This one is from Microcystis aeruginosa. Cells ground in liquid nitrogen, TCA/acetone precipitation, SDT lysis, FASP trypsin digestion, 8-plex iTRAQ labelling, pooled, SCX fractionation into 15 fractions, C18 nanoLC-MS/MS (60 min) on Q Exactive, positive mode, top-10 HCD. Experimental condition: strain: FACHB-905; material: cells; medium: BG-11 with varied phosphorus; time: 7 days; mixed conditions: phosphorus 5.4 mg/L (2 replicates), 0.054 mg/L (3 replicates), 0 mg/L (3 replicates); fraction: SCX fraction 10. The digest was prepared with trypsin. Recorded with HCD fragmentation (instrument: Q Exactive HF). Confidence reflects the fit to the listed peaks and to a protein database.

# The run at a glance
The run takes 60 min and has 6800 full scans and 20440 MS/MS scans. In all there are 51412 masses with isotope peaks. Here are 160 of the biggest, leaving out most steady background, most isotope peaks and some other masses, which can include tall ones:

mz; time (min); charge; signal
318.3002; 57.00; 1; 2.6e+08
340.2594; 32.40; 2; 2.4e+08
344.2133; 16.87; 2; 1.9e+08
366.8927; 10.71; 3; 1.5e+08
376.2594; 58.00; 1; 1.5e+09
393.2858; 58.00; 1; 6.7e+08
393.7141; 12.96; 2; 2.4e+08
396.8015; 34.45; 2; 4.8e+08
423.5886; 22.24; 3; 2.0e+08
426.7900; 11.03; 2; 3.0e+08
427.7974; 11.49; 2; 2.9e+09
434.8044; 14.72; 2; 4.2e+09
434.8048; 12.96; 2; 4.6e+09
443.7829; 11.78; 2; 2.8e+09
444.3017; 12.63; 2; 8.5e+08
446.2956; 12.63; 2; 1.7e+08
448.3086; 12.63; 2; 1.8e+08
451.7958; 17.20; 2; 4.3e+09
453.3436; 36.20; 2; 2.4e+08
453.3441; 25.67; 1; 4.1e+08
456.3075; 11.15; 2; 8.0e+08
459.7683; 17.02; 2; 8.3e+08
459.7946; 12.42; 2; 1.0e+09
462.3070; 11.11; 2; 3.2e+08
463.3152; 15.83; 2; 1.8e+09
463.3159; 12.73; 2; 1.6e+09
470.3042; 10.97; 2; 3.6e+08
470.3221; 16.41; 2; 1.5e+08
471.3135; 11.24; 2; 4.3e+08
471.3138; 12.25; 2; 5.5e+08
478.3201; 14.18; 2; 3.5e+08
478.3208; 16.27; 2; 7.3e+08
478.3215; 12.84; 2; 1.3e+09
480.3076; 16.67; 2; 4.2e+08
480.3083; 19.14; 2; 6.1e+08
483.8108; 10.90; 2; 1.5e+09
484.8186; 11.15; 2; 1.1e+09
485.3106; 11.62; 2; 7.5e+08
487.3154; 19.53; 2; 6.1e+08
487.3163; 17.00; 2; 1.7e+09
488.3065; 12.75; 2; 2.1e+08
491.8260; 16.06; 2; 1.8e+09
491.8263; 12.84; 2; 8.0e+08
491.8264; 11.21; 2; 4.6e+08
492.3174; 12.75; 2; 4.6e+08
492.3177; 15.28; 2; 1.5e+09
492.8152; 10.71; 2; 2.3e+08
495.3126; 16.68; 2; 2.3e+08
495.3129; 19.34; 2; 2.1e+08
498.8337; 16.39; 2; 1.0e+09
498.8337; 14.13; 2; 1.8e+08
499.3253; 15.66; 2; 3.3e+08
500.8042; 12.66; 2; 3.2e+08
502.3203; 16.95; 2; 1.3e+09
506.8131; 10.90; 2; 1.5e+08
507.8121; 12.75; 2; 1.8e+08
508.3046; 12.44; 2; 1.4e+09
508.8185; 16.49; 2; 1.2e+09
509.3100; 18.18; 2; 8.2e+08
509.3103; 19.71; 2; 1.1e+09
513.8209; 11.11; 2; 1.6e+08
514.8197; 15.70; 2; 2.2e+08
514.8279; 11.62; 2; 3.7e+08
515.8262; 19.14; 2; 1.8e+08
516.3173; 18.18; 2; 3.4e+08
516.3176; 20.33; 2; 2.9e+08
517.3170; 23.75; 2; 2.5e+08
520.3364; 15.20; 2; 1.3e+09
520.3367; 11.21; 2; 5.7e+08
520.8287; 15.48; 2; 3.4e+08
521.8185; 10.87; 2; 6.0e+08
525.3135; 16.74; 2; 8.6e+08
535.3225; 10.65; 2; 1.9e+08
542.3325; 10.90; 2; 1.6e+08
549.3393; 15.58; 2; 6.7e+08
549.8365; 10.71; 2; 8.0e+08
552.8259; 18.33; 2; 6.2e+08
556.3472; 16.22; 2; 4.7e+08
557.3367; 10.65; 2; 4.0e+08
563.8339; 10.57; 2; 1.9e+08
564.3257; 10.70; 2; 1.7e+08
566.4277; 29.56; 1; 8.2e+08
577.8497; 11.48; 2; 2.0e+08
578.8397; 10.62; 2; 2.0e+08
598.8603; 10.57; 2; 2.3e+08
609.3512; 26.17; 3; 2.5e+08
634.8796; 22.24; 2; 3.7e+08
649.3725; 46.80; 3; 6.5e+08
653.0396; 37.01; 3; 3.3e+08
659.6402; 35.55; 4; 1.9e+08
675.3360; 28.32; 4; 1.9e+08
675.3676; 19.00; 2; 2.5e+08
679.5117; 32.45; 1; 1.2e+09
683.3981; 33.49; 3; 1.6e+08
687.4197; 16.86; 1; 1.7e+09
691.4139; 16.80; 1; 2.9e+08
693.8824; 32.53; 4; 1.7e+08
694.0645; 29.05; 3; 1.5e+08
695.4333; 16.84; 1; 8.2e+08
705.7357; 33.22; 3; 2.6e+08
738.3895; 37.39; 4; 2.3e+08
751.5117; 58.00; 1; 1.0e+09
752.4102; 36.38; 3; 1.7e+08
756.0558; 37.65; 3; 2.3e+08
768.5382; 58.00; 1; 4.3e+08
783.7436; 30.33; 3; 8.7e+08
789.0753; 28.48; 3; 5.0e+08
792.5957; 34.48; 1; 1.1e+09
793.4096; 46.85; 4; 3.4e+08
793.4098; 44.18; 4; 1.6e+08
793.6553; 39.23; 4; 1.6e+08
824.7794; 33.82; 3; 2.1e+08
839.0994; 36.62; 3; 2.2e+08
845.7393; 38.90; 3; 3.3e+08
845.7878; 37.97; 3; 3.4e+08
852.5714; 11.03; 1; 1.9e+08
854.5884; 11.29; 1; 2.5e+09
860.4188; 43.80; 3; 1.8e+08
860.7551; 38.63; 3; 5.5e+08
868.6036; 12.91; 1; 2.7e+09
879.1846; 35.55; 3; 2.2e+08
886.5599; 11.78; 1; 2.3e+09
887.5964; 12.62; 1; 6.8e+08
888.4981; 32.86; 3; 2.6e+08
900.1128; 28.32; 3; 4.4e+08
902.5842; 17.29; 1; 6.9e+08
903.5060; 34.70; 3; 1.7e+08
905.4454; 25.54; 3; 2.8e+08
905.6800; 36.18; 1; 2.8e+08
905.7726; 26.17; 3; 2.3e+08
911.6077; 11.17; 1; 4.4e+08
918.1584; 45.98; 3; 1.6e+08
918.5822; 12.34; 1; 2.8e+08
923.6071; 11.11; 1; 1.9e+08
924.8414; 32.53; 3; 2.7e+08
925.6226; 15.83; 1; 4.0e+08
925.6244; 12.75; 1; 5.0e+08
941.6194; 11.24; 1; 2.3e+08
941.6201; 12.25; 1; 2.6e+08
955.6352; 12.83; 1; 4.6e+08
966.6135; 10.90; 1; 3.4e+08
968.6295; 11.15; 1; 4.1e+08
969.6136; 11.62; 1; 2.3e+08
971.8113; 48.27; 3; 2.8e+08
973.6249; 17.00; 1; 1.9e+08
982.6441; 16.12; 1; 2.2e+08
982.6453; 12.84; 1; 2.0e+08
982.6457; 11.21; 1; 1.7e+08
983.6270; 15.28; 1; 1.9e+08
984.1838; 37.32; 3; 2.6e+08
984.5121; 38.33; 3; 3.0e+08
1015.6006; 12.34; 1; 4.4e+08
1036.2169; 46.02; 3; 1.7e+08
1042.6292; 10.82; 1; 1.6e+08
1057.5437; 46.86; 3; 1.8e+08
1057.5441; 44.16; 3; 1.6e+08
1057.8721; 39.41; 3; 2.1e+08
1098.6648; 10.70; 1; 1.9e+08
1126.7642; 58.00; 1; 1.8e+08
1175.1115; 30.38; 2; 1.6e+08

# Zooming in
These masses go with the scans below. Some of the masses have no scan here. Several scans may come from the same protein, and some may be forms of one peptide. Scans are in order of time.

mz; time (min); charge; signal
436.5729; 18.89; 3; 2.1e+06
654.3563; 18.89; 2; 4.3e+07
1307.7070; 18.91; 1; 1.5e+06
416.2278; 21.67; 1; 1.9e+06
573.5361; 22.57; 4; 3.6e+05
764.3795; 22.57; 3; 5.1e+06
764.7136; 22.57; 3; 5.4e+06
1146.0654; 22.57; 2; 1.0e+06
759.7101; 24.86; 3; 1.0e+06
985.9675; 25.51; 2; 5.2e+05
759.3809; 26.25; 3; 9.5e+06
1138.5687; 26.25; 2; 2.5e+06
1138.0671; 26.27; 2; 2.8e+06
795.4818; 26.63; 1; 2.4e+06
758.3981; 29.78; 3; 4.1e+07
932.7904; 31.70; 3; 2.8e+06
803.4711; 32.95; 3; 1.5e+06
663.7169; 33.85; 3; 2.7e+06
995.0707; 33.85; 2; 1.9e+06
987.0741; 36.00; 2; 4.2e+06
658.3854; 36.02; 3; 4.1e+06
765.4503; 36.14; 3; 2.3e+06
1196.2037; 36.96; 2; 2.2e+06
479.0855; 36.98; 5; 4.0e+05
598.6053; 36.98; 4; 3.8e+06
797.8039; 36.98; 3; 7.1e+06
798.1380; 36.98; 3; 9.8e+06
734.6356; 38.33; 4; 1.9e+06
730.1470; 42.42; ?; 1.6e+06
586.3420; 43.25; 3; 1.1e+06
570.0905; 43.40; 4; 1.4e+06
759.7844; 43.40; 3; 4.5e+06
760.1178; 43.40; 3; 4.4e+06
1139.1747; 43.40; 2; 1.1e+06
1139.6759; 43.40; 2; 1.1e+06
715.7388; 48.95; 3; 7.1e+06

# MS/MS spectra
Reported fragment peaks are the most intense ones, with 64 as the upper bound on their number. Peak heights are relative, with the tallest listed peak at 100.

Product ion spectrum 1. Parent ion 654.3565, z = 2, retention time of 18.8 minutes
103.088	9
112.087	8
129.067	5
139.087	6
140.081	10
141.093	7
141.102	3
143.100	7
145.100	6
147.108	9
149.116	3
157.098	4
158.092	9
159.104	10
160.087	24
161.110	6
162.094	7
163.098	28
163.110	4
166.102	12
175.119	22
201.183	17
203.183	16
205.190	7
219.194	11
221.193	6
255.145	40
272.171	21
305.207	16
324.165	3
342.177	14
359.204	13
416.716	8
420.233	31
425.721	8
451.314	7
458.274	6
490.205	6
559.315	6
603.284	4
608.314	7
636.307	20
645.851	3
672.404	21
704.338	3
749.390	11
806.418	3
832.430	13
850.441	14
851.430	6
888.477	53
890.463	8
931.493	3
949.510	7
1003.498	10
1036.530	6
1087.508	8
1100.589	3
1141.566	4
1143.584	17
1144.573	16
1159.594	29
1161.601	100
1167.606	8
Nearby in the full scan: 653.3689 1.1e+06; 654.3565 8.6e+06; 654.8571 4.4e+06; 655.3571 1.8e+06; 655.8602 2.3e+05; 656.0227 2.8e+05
Proposed peptide: (+304.21)-DSEITVSPR (99%)
Source protein: Photosystem I reaction center subunit III (psaF, B0JUV3)
Identified fragments: 888.477 (y8); 255.145 (y2-NH3); 420.233 (b1); 175.119 (y1); 272.171 (y2); 672.404 (y6); 636.307 (b3); 850.441 (b5); 342.177 (y3-NH3); 832.430 (b5-H2O); 359.204 (y3); 749.390 (b4); 158.092 (y1-NH3); 112.087 (immonium R-NH3); 949.510 (b6); 608.314 (a3); 559.315 (y5); 458.274 (y4); 1036.530 (b7); 645.851 (p-NH3++); 931.493 (b6-H2O)

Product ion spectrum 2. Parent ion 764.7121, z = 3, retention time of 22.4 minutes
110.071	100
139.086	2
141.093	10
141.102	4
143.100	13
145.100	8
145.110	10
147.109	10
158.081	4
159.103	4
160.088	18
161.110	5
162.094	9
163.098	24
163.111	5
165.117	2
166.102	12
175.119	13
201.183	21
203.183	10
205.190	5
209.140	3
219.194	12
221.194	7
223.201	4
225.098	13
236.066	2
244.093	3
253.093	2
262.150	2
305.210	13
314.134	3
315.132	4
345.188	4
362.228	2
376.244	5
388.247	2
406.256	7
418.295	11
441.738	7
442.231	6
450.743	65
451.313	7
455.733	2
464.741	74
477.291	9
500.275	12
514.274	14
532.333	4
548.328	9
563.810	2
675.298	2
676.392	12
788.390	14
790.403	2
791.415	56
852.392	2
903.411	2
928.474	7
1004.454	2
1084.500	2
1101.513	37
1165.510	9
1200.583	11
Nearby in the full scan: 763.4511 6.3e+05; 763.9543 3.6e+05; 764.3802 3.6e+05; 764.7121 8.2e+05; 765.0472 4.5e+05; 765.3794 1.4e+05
Proposed peptide: (+304.21)-TAAQDHVVPTDLSNEM(+15.99)SR with an M+1 precursor (99%)
Source protein: DNA gyrase subunit A (gyrA, B0JNA3)
Identified fragments: 110.071 (immonium H); 464.741 (b6++); 791.415 (b5); 1101.513 (y10-CH4SO); 788.390 (y7-CH4SO); 514.274 (b7++); 305.210 (tag ion); 225.098 (internal DH-CO); 175.119 (y1); 676.392 (b4); 1200.583 (y11-CH4SO); 548.328 (b3); 477.291 (b2); 1165.510 (y10); 928.474 (b6); 406.256 (b1); 345.188 (y3-CH4SO); 314.134 (internal PTD); 244.093 (internal QD); 253.093 (internal DH); 903.411 (y8-CH4SO); 675.298 (y6-CH4SO); 852.392 (y7); 563.810 (b8++); 1004.454 (y9-CH4SO); 455.733 (b6-H2O++); 262.150 (y2)

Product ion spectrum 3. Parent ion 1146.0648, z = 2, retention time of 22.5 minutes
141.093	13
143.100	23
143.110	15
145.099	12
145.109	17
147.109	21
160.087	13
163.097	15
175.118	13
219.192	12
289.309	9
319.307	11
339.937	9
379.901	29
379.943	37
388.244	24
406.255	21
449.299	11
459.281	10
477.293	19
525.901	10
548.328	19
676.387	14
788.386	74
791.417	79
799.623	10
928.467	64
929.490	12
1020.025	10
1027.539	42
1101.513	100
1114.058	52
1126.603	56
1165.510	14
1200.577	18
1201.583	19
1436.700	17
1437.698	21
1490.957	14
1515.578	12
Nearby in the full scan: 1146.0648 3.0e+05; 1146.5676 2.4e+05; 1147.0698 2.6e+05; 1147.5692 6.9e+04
Proposed peptide: (+304.21)-TAAQDHVVPTDLSNEM(+15.99)SR (99%)
Source protein: DNA gyrase subunit A (gyrA, B0JNA3)
Identified fragments: 1101.513 (y10-CH4SO); 791.417 (b5); 788.386 (y7-CH4SO); 928.467 (b6); 1126.603 (b8); 1114.058 (p-CH4SO++); 1027.539 (b7); 406.255 (b1); 1437.698 (y13-CH4SO M+1); 477.293 (b2); 1201.583 (y11-CH4SO M+1); 548.328 (b3); 1200.577 (y11-CH4SO); 1436.700 (y13-CH4SO); 1165.510 (y10); 676.387 (b4); 175.118 (y1); 449.299 (a2); 459.281 (b2-H2O)

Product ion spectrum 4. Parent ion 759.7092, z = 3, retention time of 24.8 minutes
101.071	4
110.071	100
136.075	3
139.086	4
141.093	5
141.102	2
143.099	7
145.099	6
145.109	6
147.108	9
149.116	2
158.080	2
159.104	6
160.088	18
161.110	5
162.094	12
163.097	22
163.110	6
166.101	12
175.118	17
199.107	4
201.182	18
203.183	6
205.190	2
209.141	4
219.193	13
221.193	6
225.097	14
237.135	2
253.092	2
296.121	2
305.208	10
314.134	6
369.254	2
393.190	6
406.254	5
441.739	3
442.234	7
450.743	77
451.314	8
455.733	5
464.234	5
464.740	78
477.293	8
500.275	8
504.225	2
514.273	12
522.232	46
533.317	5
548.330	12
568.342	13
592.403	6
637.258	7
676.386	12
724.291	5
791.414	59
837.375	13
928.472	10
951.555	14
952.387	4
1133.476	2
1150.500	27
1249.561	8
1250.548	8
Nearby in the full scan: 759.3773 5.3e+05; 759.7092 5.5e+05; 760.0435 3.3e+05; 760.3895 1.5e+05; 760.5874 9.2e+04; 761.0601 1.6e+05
Proposed peptide: (+304.21)-TAAQDHVVPTDLSN(+0.98)EMSR with an M+1 precursor (90%)
Source protein: DNA gyrase subunit A (gyrA, B0JNA3)
Identified fragments: 110.071 (immonium H); 464.740 (b6++); 791.414 (b5); 522.232 (y4); 1150.500 (y10); 175.118 (y1); 225.097 (internal DH-CO); 837.375 (y7); 676.386 (b4); 548.330 (b3); 514.273 (b7++); 928.472 (b6); 305.208 (tag ion); 477.293 (b2); 1249.561 (y11); 637.258 (y5); 393.190 (y3); 314.134 (internal PTD); 406.254 (b1); 724.291 (y6); 455.733 (b6-H2O++); 952.387 (y8); 101.071 (immonium Q); 199.107 (internal PT); 237.135 (internal HV); 296.121 (internal PTD-H2O); 504.225 (y4-H2O); 1133.476 (y10-NH3); 253.092 (internal DH)

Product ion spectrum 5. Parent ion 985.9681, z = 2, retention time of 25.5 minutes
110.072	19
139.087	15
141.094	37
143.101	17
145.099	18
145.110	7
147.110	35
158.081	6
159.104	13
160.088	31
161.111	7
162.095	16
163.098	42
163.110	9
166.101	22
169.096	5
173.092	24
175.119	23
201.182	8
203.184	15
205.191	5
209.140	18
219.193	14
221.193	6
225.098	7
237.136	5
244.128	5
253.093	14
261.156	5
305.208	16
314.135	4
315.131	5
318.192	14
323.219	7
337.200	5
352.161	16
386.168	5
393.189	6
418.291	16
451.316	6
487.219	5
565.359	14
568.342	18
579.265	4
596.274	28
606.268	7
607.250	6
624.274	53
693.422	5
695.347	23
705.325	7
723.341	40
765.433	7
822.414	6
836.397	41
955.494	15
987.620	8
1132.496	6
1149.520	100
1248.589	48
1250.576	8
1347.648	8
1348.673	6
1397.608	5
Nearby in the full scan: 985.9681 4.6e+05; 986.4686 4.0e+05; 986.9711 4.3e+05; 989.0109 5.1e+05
Proposed peptide: TAAQDHVVPTDLSNEMSR (99%)
Source protein: DNA gyrase subunit A (gyrA, B0JNA3)
Identified fragments: 1149.520 (y10); 624.274 (b6); 1248.589 (y11); 836.397 (y7); 723.341 (b7); 173.092 (b2); 175.119 (y1); 695.347 (a7); 110.072 (immonium H); 209.140 (internal HV-CO); 145.099 (a2); 352.161 (internal DHV); 253.093 (internal DH); 1347.648 (y12); 225.098 (internal DH-CO); 705.325 (b7-H2O); 606.268 (b6-H2O); 822.414 (b8); 393.189 (y3); 1132.496 (y10-NH3); 607.250 (b6-NH3); 315.131 (internal AQD); 487.219 (b5); 237.136 (internal HV); 244.128 (b3); 386.168 (internal AAQD); 314.135 (internal PTD)

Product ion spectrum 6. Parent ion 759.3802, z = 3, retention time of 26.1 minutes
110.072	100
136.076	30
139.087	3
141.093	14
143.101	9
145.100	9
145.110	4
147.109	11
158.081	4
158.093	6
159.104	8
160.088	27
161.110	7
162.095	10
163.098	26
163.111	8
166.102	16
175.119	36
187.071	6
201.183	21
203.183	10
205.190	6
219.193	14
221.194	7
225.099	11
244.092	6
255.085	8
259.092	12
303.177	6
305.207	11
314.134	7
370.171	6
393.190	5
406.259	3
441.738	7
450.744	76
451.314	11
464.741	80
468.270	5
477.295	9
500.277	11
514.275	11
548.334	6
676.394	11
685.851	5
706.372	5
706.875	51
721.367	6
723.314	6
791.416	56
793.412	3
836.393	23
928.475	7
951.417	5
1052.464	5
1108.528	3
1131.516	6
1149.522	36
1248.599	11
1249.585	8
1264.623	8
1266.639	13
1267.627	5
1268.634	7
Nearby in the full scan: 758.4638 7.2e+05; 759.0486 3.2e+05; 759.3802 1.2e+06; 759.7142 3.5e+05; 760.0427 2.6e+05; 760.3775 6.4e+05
Proposed peptide: (+304.21)-TAAQDHVVPTDLSNEMSR with an M+1 precursor (99%)
Source protein: DNA gyrase subunit A (gyrA, B0JNA3)
Identified fragments: 110.072 (immonium H); 464.741 (b6++); 791.416 (b5); 1149.522 (y10); 175.119 (y1); 836.393 (y7); 514.275 (b7++); 676.394 (b4); 477.295 (b2); 928.475 (b6); 314.134 (internal PTD); 548.334 (b3); 723.314 (y6); 244.092 (internal QD); 158.093 (y1-NH3); 1131.516 (y10-H2O); 393.190 (y3); 1052.464 (y9); 951.417 (y8); 406.259 (b1)

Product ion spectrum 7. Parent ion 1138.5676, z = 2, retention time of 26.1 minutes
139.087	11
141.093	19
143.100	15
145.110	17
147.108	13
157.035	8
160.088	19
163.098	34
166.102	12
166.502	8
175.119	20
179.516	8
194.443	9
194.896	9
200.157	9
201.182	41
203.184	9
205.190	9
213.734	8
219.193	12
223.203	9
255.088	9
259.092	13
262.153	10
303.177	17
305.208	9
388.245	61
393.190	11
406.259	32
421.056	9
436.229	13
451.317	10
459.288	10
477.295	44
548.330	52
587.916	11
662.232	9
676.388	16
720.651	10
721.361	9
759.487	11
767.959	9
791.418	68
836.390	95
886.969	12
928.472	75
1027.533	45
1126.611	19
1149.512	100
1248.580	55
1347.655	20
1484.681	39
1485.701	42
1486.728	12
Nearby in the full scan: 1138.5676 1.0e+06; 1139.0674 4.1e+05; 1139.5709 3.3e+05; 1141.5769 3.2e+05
Proposed peptide: (+304.21)-TAAQDHVVPTDLSNEMSR with an M+1 precursor (99%)
Source protein: DNA gyrase subunit A (gyrA, B0JNA3)
Identified fragments: 1149.512 (y10); 836.390 (y7); 928.472 (b6); 791.418 (b5); 1248.580 (y11); 548.330 (b3); 1027.533 (b7); 477.295 (b2); 406.259 (b1); 175.119 (y1); 1347.655 (y12); 1126.611 (b8); 676.388 (b4); 393.190 (y3); 262.153 (y2); 459.288 (b2-H2O)

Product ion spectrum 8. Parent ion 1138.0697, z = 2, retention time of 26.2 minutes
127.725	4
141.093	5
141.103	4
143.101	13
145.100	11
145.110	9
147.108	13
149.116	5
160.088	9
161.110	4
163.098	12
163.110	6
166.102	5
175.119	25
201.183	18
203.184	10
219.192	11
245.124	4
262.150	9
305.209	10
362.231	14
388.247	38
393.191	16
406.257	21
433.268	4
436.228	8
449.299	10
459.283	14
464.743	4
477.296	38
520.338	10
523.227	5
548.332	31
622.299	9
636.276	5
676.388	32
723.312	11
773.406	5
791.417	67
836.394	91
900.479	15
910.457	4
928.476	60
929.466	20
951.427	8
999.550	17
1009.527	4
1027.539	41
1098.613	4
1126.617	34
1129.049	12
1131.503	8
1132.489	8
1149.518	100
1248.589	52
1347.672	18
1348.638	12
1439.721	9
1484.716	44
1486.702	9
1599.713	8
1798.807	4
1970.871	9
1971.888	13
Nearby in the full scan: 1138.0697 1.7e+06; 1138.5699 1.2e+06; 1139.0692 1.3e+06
Against scan 5, the neutral mass is about 304.20 Da heavier. Recurring here: scan 5's y1, y3, y7, y10, y11 and y12. Moved by the same mass: scan 5's b2 to 477.296, b3 to 548.332, b5 to 791.417, b6 to 928.476, b7 to 1027.539.
Proposed peptide: (+304.21)-TAAQDHVVPTDLSNEMSR (99%)
Source protein: DNA gyrase subunit A (gyrA, B0JNA3)
Identified fragments: 1149.518 (y10); 836.394 (y7); 791.417 (b5); 928.476 (b6); 1248.589 (y11); 1484.716 (y13); 1027.539 (b7); 477.296 (b2); 1126.617 (b8); 676.388 (b4); 548.332 (b3); 175.119 (y1); 406.257 (b1); 1347.672 (y12); 999.550 (a7); 393.191 (y3); 900.479 (a6); 459.283 (b2-H2O); 1129.049 (p-H2O++); 723.312 (y6); 305.209 (tag ion); 449.299 (a2); 520.338 (a3); 1439.721 (b11); 262.150 (y2); 1131.503 (y10-H2O); 1599.713 (y14); 951.427 (y8); 1132.489 (y10-NH3); 773.406 (b5-H2O); 636.276 (y5); 1098.613 (a8); 910.457 (b6-H2O); 1798.807 (y16); 1009.527 (b7-H2O); 245.124 (y2-NH3)

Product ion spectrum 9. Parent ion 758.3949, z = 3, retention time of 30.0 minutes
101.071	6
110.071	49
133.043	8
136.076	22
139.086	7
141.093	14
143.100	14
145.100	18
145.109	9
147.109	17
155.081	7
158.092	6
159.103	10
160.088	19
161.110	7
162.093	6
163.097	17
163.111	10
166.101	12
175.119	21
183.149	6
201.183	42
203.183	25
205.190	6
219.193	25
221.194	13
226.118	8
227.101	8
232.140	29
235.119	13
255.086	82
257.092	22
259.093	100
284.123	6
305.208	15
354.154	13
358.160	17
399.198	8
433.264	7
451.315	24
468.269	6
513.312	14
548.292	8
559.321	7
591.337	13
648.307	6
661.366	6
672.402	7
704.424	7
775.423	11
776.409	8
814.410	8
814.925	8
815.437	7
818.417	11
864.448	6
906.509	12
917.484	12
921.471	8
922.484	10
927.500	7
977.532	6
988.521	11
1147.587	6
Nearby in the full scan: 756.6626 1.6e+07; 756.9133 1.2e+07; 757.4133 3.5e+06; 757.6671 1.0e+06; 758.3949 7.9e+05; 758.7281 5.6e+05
Proposed peptide: (+304.21)-SQALC(+57.02)GPEGYPHLIVDGR (99%)
Source protein: Photosystem I reaction center subunit III (psaF, B0JUV3)
Identified fragments: 110.071 (immonium H); 232.140 (y2); 136.076 (immonium Y); 175.119 (y1); 591.337 (b3); 906.509 (y8); 921.471 (b6); 133.043 (immonium C(cam)); 672.402 (y6); 559.321 (y5); 704.424 (b4); 284.123 (internal GPE); 1147.587 (b8); 864.448 (b5); 158.092 (y1-NH3); 101.071 (immonium Q)

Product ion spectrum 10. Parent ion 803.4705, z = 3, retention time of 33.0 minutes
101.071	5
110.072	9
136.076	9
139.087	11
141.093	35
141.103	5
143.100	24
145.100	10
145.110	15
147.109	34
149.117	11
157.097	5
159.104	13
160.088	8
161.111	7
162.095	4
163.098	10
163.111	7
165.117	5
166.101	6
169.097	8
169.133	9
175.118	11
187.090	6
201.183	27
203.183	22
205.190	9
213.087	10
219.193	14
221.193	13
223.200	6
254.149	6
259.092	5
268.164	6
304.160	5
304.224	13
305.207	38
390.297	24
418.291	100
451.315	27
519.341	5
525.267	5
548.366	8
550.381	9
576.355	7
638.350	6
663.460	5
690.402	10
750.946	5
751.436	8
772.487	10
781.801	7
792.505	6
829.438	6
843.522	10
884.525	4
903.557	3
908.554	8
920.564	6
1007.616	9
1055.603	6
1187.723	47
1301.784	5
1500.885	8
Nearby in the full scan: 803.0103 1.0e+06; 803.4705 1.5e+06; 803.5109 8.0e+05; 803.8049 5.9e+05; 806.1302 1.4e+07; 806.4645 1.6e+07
Proposed peptide: (+304.21)-ITGPVAPDVM(+15.99)VVFGRPK(+304.21) with an M+1 precursor (99%)
Source protein: Putative restriction endonuclease domain-containing protein (MAE_60640, B0JK32)
Identified fragments: 418.291 (b1); 451.315 (y1); 390.297 (a1); 843.522 (b6); 772.487 (b5); 1007.616 (y6); 548.366 (y2); 908.554 (y5); 781.801 (p-CH4SO+++); 576.355 (b3); 1055.603 (b8); 268.164 (internal PVA); 254.149 (internal GPV); 304.160 (internal VFG); 519.341 (b2)

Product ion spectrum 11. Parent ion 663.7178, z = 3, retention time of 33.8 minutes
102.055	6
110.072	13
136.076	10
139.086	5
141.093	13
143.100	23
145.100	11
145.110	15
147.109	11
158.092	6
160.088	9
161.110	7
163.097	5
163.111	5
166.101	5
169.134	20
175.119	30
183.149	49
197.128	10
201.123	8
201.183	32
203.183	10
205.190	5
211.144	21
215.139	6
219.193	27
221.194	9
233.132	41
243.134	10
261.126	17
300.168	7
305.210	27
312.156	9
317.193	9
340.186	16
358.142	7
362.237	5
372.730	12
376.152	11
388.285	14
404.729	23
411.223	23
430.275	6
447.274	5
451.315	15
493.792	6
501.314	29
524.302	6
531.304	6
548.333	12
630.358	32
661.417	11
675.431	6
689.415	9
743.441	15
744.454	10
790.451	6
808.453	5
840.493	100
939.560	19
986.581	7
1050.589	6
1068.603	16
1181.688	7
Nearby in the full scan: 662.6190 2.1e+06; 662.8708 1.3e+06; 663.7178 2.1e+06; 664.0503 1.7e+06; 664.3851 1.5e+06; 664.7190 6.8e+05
Proposed peptide: M(+15.99)LDK(+304.21)IEVPIEAIAAR (99%)
Source protein: Enolase (eno, B0JMP6)
Identified fragments: 840.493 (y8); 183.149 (internal PI-CO); 233.132 (a2); 630.358 (y6); 175.119 (y1); 501.314 (y5); 305.210 (tag ion); 411.223 (internal PIEA); 404.729 (b4++); 211.144 (internal PI); 939.560 (y9); 261.126 (b2); 340.186 (internal PIE); 1068.603 (y10); 743.441 (y7); 548.333 (internal DK(+304.21)); 661.417 (internal LDK(+304.21)); 376.152 (b3); 744.454 (b4-CH4SO); 243.134 (internal IE); 197.128 (b2-CH4SO); 317.193 (y3); 312.156 (b3-CH4SO); 300.168 (y3-NH3); 358.142 (b3-H2O); 1181.688 (y11); 986.581 (b6-CH4SO); 1050.589 (b6); 158.092 (y1-NH3); 675.431 (internal K(+304.21)IE); 430.275 (y4); 102.055 (immonium E); 215.139 (internal IE-CO); 808.453 (b4)

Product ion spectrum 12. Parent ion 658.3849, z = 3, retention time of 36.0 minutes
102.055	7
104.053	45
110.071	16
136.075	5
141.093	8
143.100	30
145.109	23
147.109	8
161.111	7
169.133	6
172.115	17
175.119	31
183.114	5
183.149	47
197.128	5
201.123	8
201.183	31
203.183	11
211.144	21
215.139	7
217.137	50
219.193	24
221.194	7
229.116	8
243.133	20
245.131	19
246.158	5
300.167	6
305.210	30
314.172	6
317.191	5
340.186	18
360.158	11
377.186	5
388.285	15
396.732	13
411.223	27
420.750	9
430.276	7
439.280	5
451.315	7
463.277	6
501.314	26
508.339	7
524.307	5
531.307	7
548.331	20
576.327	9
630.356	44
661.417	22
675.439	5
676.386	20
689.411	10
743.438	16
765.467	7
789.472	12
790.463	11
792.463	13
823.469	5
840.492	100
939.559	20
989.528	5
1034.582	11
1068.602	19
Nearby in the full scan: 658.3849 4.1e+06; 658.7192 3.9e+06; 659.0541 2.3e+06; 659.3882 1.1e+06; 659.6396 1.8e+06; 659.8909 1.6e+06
Against scan 11, the neutral mass is about 16.00 Da lighter. The peaks in common include that scan's y3, y4, y5, y6, y7, y8, y9 and y10. Moved by the same mass, divided by the ion's charge: that scan's b2 to 245.131, b3 to 360.158, b4 to 792.463, b4++ to 396.732, b6 to 1034.582.
Proposed peptide: MLDK(+304.21)IEVPIEAIAAR (99%)
Source protein: Enolase (eno, B0JMP6)
Identified fragments: 840.492 (y8); 217.137 (a2); 183.149 (internal PI-CO); 104.053 (immonium M); 630.356 (y6); 175.119 (y1); 305.210 (tag ion); 411.223 (internal PIEA); 501.314 (y5); 661.417 (internal LDK(+304.21)); 211.144 (internal PI); 548.331 (internal DK(+304.21)); 939.559 (y9); 243.133 (internal IE); 245.131 (b2); 1068.602 (y10); 340.186 (internal PIE); 743.438 (y7); 396.732 (b4++); 792.463 (b4); 1034.582 (b6); 360.158 (b3); 790.463 (internal DK(+304.21)IE); 420.750 (y8++); 201.123 (internal LD-CO); 229.116 (internal LD); 430.276 (y4); 102.055 (immonium E); 215.139 (internal IE-CO); 300.167 (y3-NH3); 169.133 (internal VP-CO); 314.172 (internal IEA); 317.191 (y3); 524.307 (internal PIEAI); 246.158 (y2); 197.128 (internal VP); 823.469 (y8-NH3)

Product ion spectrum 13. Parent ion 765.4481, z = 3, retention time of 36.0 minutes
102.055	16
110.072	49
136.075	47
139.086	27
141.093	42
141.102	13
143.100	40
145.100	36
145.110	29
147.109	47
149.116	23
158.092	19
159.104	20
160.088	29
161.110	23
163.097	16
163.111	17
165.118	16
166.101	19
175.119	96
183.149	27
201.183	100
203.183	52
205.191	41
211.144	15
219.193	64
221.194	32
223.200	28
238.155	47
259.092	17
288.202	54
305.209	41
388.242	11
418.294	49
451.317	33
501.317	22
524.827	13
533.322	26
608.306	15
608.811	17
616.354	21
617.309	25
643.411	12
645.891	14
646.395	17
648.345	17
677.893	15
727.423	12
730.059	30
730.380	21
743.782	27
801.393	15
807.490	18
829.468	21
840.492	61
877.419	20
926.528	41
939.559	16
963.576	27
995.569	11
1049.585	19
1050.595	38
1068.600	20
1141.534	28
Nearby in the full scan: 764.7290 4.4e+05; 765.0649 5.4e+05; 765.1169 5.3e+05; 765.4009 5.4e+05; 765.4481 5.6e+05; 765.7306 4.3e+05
Proposed peptide: (+304.21)-M(+15.99)LDK(+304.21)IEVPIEAIAAR with an M+1 precursor (70%)
Source protein: Enolase (eno, B0JMP6), if the peptide is right
Identified fragments: 175.119 (y1); 840.492 (y8); 305.209 (tag ion); 1050.595 (y10-H2O); 743.782 (p-CH4SO+++); 501.317 (y5); 616.354 (b3-CH4SO); 1068.600 (y10); 158.092 (y1-NH3); 807.490 (y12++); 939.559 (y9); 102.055 (immonium E); 677.893 (b6++); 727.423 (b7++)

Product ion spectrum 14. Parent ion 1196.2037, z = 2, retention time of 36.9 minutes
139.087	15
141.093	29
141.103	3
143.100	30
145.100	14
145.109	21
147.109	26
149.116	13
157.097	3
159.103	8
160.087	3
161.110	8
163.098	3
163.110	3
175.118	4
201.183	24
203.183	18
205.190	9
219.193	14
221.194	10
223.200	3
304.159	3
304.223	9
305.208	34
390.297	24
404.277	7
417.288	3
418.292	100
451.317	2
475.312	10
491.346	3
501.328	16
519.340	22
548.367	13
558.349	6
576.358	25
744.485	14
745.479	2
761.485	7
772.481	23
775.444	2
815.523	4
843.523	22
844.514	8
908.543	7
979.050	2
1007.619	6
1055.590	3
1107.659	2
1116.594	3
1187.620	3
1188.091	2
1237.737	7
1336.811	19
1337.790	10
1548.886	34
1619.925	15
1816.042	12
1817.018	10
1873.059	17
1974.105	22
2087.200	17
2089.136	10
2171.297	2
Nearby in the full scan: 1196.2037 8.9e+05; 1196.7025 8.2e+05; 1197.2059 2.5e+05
Proposed peptide: (+304.21)-ITGPVAPDVMVVFGRPK(+304.21) (99%)
Source protein: Putative restriction endonuclease domain-containing protein (MAE_60640, B0JK32)
Identified fragments: 418.292 (b1); 1548.886 (y11); 576.358 (b3); 390.297 (a1); 772.481 (b5); 843.523 (b6); 1974.105 (y16); 519.340 (b2); 1336.811 (y9); 1873.059 (y15); 501.328 (b2-H2O); 1619.925 (y12); 744.485 (a5); 548.367 (y2); 1816.042 (y14); 1237.737 (y8); 908.543 (y14++); 761.485 (y4); 558.349 (b3-H2O); 1007.619 (y6); 815.523 (a6); 1055.590 (b8); 491.346 (a2); 979.050 (y16-NH3++); 451.317 (y1)

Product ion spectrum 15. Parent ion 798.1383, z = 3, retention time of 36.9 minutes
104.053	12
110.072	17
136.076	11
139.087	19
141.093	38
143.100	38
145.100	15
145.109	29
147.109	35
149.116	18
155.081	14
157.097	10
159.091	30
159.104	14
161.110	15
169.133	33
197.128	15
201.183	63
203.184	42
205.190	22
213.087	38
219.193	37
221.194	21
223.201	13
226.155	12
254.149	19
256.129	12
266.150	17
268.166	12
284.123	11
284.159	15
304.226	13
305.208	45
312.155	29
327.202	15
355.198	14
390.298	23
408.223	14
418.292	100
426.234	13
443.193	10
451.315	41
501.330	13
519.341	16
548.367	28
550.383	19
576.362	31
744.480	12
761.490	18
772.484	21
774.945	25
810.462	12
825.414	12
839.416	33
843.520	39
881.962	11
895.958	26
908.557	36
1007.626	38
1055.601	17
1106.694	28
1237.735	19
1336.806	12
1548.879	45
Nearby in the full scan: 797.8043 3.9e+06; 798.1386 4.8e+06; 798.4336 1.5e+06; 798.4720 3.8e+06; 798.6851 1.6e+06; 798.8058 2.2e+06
Proposed peptide: (+304.21)-ITGPVAPDVMVVFGRPK(+304.21) with an M+1 precursor (99%)
Source protein: Putative restriction endonuclease domain-containing protein (MAE_60640, B0JK32)
Identified fragments: 418.292 (b1); 1548.879 (y11); 451.315 (y1); 843.520 (b6); 1007.626 (y6); 908.557 (y5); 576.362 (b3); 312.155 (internal PDV); 1106.694 (y7); 548.367 (y2); 774.945 (y11++); 390.298 (a1); 772.484 (b5); 254.149 (internal GPV); 1237.735 (y8); 761.490 (y4); 1055.601 (b8); 519.341 (b2); 355.198 (internal TGPV); 501.330 (b2-H2O); 1336.806 (y9); 810.462 (y12++); 256.129 (internal TGP); 104.053 (immonium M); 268.166 (internal PVA); 284.123 (internal APD); 443.193 (internal PDVM)

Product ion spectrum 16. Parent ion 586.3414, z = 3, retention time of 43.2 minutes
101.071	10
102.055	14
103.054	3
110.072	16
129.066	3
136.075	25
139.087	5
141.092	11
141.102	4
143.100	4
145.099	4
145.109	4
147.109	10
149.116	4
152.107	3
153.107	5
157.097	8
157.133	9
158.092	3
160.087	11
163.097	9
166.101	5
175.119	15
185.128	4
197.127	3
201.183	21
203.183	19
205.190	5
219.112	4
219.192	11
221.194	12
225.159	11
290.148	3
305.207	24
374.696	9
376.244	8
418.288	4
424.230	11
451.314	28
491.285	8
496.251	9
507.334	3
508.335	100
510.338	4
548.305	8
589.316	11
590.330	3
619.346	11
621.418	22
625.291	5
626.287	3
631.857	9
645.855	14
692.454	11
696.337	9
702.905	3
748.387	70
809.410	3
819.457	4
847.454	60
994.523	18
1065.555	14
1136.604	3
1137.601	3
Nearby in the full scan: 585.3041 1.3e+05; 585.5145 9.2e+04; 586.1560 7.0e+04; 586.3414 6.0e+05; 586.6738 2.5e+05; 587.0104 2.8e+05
Proposed peptide: (+304.21)-WGAEVFAALGK(+304.21) (99%)
Source protein: Enolase (eno, B0JMP6)
Identified fragments: 508.335 (y2); 748.387 (b4); 847.454 (b5); 451.314 (y1); 305.207 (tag ion); 621.418 (y3); 994.523 (b6); 1065.555 (b7); 102.055 (immonium E); 619.346 (b3); 692.454 (y4); 101.071 (internal GA-CO); 157.133 (internal AL-CO); 548.305 (b2); 491.285 (b1); 219.112 (internal FA); 819.457 (a5); 185.128 (internal AL); 290.148 (internal FAA); 1137.601 (b8 M+1); 1136.604 (b8); 129.066 (internal GA)

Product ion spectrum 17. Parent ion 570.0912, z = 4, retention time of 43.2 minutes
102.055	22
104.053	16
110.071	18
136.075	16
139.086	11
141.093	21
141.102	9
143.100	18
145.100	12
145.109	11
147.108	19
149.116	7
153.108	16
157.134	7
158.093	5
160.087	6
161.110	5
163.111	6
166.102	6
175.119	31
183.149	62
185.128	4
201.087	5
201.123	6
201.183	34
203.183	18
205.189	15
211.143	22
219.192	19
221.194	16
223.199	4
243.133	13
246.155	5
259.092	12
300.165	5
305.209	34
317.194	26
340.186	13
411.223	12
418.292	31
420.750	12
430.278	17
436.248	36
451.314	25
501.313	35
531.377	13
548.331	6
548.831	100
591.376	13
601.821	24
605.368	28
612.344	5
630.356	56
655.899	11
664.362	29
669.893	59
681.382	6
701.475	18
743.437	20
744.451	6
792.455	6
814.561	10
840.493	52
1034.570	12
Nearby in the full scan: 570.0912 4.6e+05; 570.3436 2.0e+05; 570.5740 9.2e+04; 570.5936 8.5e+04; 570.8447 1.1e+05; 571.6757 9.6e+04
Compared with scan 12, this peptide measures about 304.20 Da heavier. The peaks in common include that scan's y2, y3, y4, y5, y6, y7, y8 and y8++. Moved by the same mass, divided by the ion's charge: scan 12's b3 to 664.362, b4++ to 548.831.
Proposed peptide: (+304.21)-MLDK(+304.21)IEVPIEAIAAR (99%)
Source protein: Enolase (eno, B0JMP6)
Identified fragments: 548.831 (b4++); 183.149 (internal PI-CO); 669.893 (b6++); 630.356 (y6); 840.493 (y8); 436.248 (b1); 501.313 (y5); 305.209 (tag ion); 175.119 (y1); 664.362 (b3); 605.368 (b5++); 317.194 (y3); 102.055 (immonium E); 211.143 (internal PI); 743.437 (y7); 430.278 (y4); 104.053 (immonium M); 340.186 (internal PIE); 243.133 (internal IE); 420.750 (y8++); 411.223 (internal PIEA); 157.134 (internal AI-CO); 548.331 (internal DK(+304.21)); 246.155 (y2); 612.344 (y6-H2O); 201.087 (internal EA); 158.093 (y1-NH3); 300.165 (y3-NH3); 185.128 (internal AI)

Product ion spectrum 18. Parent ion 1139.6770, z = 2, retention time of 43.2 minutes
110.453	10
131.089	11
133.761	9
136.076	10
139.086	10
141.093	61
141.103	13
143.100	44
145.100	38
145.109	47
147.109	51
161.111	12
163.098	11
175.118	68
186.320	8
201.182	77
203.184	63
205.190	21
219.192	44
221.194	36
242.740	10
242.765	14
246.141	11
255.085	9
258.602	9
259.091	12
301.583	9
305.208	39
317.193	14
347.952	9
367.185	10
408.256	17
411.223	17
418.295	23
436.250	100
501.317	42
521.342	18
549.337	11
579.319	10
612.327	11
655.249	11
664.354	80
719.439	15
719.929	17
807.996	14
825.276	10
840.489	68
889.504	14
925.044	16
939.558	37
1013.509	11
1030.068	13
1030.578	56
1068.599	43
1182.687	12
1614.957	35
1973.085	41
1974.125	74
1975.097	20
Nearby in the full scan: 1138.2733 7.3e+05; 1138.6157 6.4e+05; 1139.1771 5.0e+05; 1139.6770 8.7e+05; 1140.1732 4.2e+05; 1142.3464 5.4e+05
Proposed peptide: (+304.21)-MLDK(+304.21)IEVPIEAIAAR with an M+1 precursor (99%)
Source protein: Enolase (eno, B0JMP6)
Identified fragments: 436.250 (b1); 664.354 (b3); 175.118 (y1); 840.489 (y8); 1068.599 (y10); 501.317 (y5); 939.558 (y9); 521.342 (a2); 408.256 (a1); 411.223 (internal PIEA); 719.439 (b7++); 317.193 (y3); 549.337 (b2)

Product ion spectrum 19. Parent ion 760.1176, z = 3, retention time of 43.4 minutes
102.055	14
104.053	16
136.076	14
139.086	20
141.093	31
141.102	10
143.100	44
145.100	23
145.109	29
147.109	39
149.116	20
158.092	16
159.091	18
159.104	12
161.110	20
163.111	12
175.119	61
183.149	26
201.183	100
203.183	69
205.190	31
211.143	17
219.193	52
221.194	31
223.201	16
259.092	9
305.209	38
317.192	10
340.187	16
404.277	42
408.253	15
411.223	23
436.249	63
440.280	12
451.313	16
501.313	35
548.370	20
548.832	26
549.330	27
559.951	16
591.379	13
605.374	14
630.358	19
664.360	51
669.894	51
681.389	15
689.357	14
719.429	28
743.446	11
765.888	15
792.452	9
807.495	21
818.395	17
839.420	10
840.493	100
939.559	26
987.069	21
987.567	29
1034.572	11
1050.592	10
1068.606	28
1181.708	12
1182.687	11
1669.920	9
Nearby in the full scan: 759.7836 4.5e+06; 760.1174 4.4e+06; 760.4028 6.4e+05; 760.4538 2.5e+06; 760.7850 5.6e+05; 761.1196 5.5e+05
Proposed peptide: (+304.21)-MLDK(+304.21)IEVPIEAIAAR with an M+1 precursor (99%)
Source protein: Enolase (eno, B0JMP6)
Identified fragments: 840.493 (y8); 436.249 (b1); 175.119 (y1); 664.360 (b3); 669.894 (b6++); 305.209 (tag ion); 501.313 (y5); 719.429 (b7++); 1068.606 (y10); 549.330 (b2); 939.559 (y9); 548.832 (b4++); 411.223 (internal PIEA); 807.495 (y12++); 630.358 (y6); 158.092 (y1-NH3); 340.187 (internal PIE); 104.053 (immonium M); 408.253 (a1); 605.374 (b5++); 102.055 (immonium E); 743.446 (y7); 317.192 (y3); 1050.592 (y10-H2O)

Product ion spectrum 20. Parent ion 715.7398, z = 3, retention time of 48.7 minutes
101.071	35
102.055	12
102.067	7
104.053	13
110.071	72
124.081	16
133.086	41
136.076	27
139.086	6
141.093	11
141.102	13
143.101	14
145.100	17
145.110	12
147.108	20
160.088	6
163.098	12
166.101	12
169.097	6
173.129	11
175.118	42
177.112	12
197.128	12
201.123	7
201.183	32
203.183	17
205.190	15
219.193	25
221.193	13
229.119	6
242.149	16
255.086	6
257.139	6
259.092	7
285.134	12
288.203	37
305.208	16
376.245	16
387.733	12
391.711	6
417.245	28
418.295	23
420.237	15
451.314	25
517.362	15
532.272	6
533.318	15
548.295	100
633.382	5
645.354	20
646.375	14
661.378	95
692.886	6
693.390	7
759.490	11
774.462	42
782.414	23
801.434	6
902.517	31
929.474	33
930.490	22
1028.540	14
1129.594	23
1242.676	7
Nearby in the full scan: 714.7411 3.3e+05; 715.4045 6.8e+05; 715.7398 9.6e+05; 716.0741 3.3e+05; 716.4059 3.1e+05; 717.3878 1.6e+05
Proposed peptide: (+304.21)-AGDIIQITVFHLDELR with an M+1 precursor (99%)
Source protein: Peptidase M61 (MAE_39100, B0JQ08)
Identified fragments: 548.295 (b3); 661.378 (b4); 110.071 (immonium H); 175.118 (y1); 774.462 (b5); 288.203 (y2); 101.071 (immonium Q); 929.474 (y7); 902.517 (b6); 417.245 (y3); 1129.594 (y9); 782.414 (y6); 645.354 (y5); 376.245 (b1); 242.149 (internal IQ); 1028.540 (y8); 102.055 (immonium E); 285.134 (internal FH); 173.129 (internal TV-CO); 201.123 (internal TV); 1242.676 (y10); 257.139 (internal FH-CO); 391.711 (y6++); 532.272 (y4); 229.119 (internal DI); 633.382 (a4)

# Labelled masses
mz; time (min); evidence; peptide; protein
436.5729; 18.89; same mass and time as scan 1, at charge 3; (+304.21)-DSEITVSPR; psaF
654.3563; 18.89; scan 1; (+304.21)-DSEITVSPR; psaF
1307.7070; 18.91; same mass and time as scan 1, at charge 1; (+304.21)-DSEITVSPR; psaF
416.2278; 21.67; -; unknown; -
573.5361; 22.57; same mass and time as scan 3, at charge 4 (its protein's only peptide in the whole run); (+304.21)-TAAQDHVVPTDLSNEM(+15.99)SR; gyrA (rests on one peptide)
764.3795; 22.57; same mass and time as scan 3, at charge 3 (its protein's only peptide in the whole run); (+304.21)-TAAQDHVVPTDLSNEM(+15.99)SR; gyrA (rests on one peptide)
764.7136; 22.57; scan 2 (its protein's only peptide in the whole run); (+304.21)-TAAQDHVVPTDLSNEM(+15.99)SR with an M+1 precursor; gyrA (rests on one peptide)
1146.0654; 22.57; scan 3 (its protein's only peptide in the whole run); (+304.21)-TAAQDHVVPTDLSNEM(+15.99)SR; gyrA (rests on one peptide)
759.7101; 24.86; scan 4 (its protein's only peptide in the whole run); (+304.21)-TAAQDHVVPTDLSN(+0.98)EMSR with an M+1 precursor; gyrA (rests on one peptide)
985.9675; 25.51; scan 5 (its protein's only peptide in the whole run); TAAQDHVVPTDLSNEMSR; gyrA (rests on one peptide)
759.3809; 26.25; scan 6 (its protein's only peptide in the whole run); (+304.21)-TAAQDHVVPTDLSNEMSR with an M+1 precursor; gyrA (rests on one peptide)
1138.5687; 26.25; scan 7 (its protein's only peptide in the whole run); (+304.21)-TAAQDHVVPTDLSNEMSR with an M+1 precursor; gyrA (rests on one peptide)
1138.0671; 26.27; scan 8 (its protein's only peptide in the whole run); (+304.21)-TAAQDHVVPTDLSNEMSR; gyrA (rests on one peptide)
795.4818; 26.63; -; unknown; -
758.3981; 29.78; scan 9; (+304.21)-SQALC(+57.02)GPEGYPHLIVDGR; psaF
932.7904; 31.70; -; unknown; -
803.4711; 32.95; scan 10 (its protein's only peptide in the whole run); (+304.21)-ITGPVAPDVM(+15.99)VVFGRPK(+304.21) with an M+1 precursor; Putative restriction endonuclease domain-containing protein (B0JK32) (rests on one peptide)
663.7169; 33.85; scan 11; M(+15.99)LDK(+304.21)IEVPIEAIAAR; eno
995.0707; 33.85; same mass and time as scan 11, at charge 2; M(+15.99)LDK(+304.21)IEVPIEAIAAR; eno
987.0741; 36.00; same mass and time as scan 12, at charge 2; MLDK(+304.21)IEVPIEAIAAR; eno
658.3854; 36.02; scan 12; MLDK(+304.21)IEVPIEAIAAR; eno
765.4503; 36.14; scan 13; (+304.21)-M(+15.99)LDK(+304.21)IEVPIEAIAAR with an M+1 precursor (uncertain); eno, if the peptide is right
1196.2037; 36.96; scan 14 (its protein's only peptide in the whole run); (+304.21)-ITGPVAPDVMVVFGRPK(+304.21); Putative restriction endonuclease domain-containing protein (B0JK32) (rests on one peptide)
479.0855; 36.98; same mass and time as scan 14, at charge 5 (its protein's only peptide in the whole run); (+304.21)-ITGPVAPDVMVVFGRPK(+304.21); Putative restriction endonuclease domain-containing protein (B0JK32) (rests on one peptide)
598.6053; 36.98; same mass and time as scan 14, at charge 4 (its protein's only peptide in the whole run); (+304.21)-ITGPVAPDVMVVFGRPK(+304.21); Putative restriction endonuclease domain-containing protein (B0JK32) (rests on one peptide)
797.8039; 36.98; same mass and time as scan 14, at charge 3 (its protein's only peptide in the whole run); (+304.21)-ITGPVAPDVMVVFGRPK(+304.21); Putative restriction endonuclease domain-containing protein (B0JK32) (rests on one peptide)
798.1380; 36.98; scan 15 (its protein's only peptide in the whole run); (+304.21)-ITGPVAPDVMVVFGRPK(+304.21) with an M+1 precursor; Putative restriction endonuclease domain-containing protein (B0JK32) (rests on one peptide)
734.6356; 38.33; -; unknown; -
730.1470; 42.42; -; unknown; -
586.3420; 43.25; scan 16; (+304.21)-WGAEVFAALGK(+304.21); eno
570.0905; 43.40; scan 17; (+304.21)-MLDK(+304.21)IEVPIEAIAAR; eno
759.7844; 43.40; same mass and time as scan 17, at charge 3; (+304.21)-MLDK(+304.21)IEVPIEAIAAR; eno
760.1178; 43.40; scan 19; (+304.21)-MLDK(+304.21)IEVPIEAIAAR with an M+1 precursor; eno
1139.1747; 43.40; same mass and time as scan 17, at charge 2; (+304.21)-MLDK(+304.21)IEVPIEAIAAR; eno
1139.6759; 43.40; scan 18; (+304.21)-MLDK(+304.21)IEVPIEAIAAR with an M+1 precursor; eno
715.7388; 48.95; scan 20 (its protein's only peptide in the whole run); (+304.21)-AGDIIQITVFHLDELR with an M+1 precursor; Peptidase M61 (B0JQ08) (rests on one peptide)

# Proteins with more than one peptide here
- Scans 1 and 9: 2 peptides of Photosystem I reaction center subunit III (psaF, B0JUV3). These scans cover residues 62-79 and 156-164 of its 164 residues.
- Scans 11, 12, 16, 17, 18 and 19: 2 peptides of Enolase (eno, B0JMP6). These scans cover residues 1-15 and 186-196 of its 432 residues. Scan 13 may belong here too.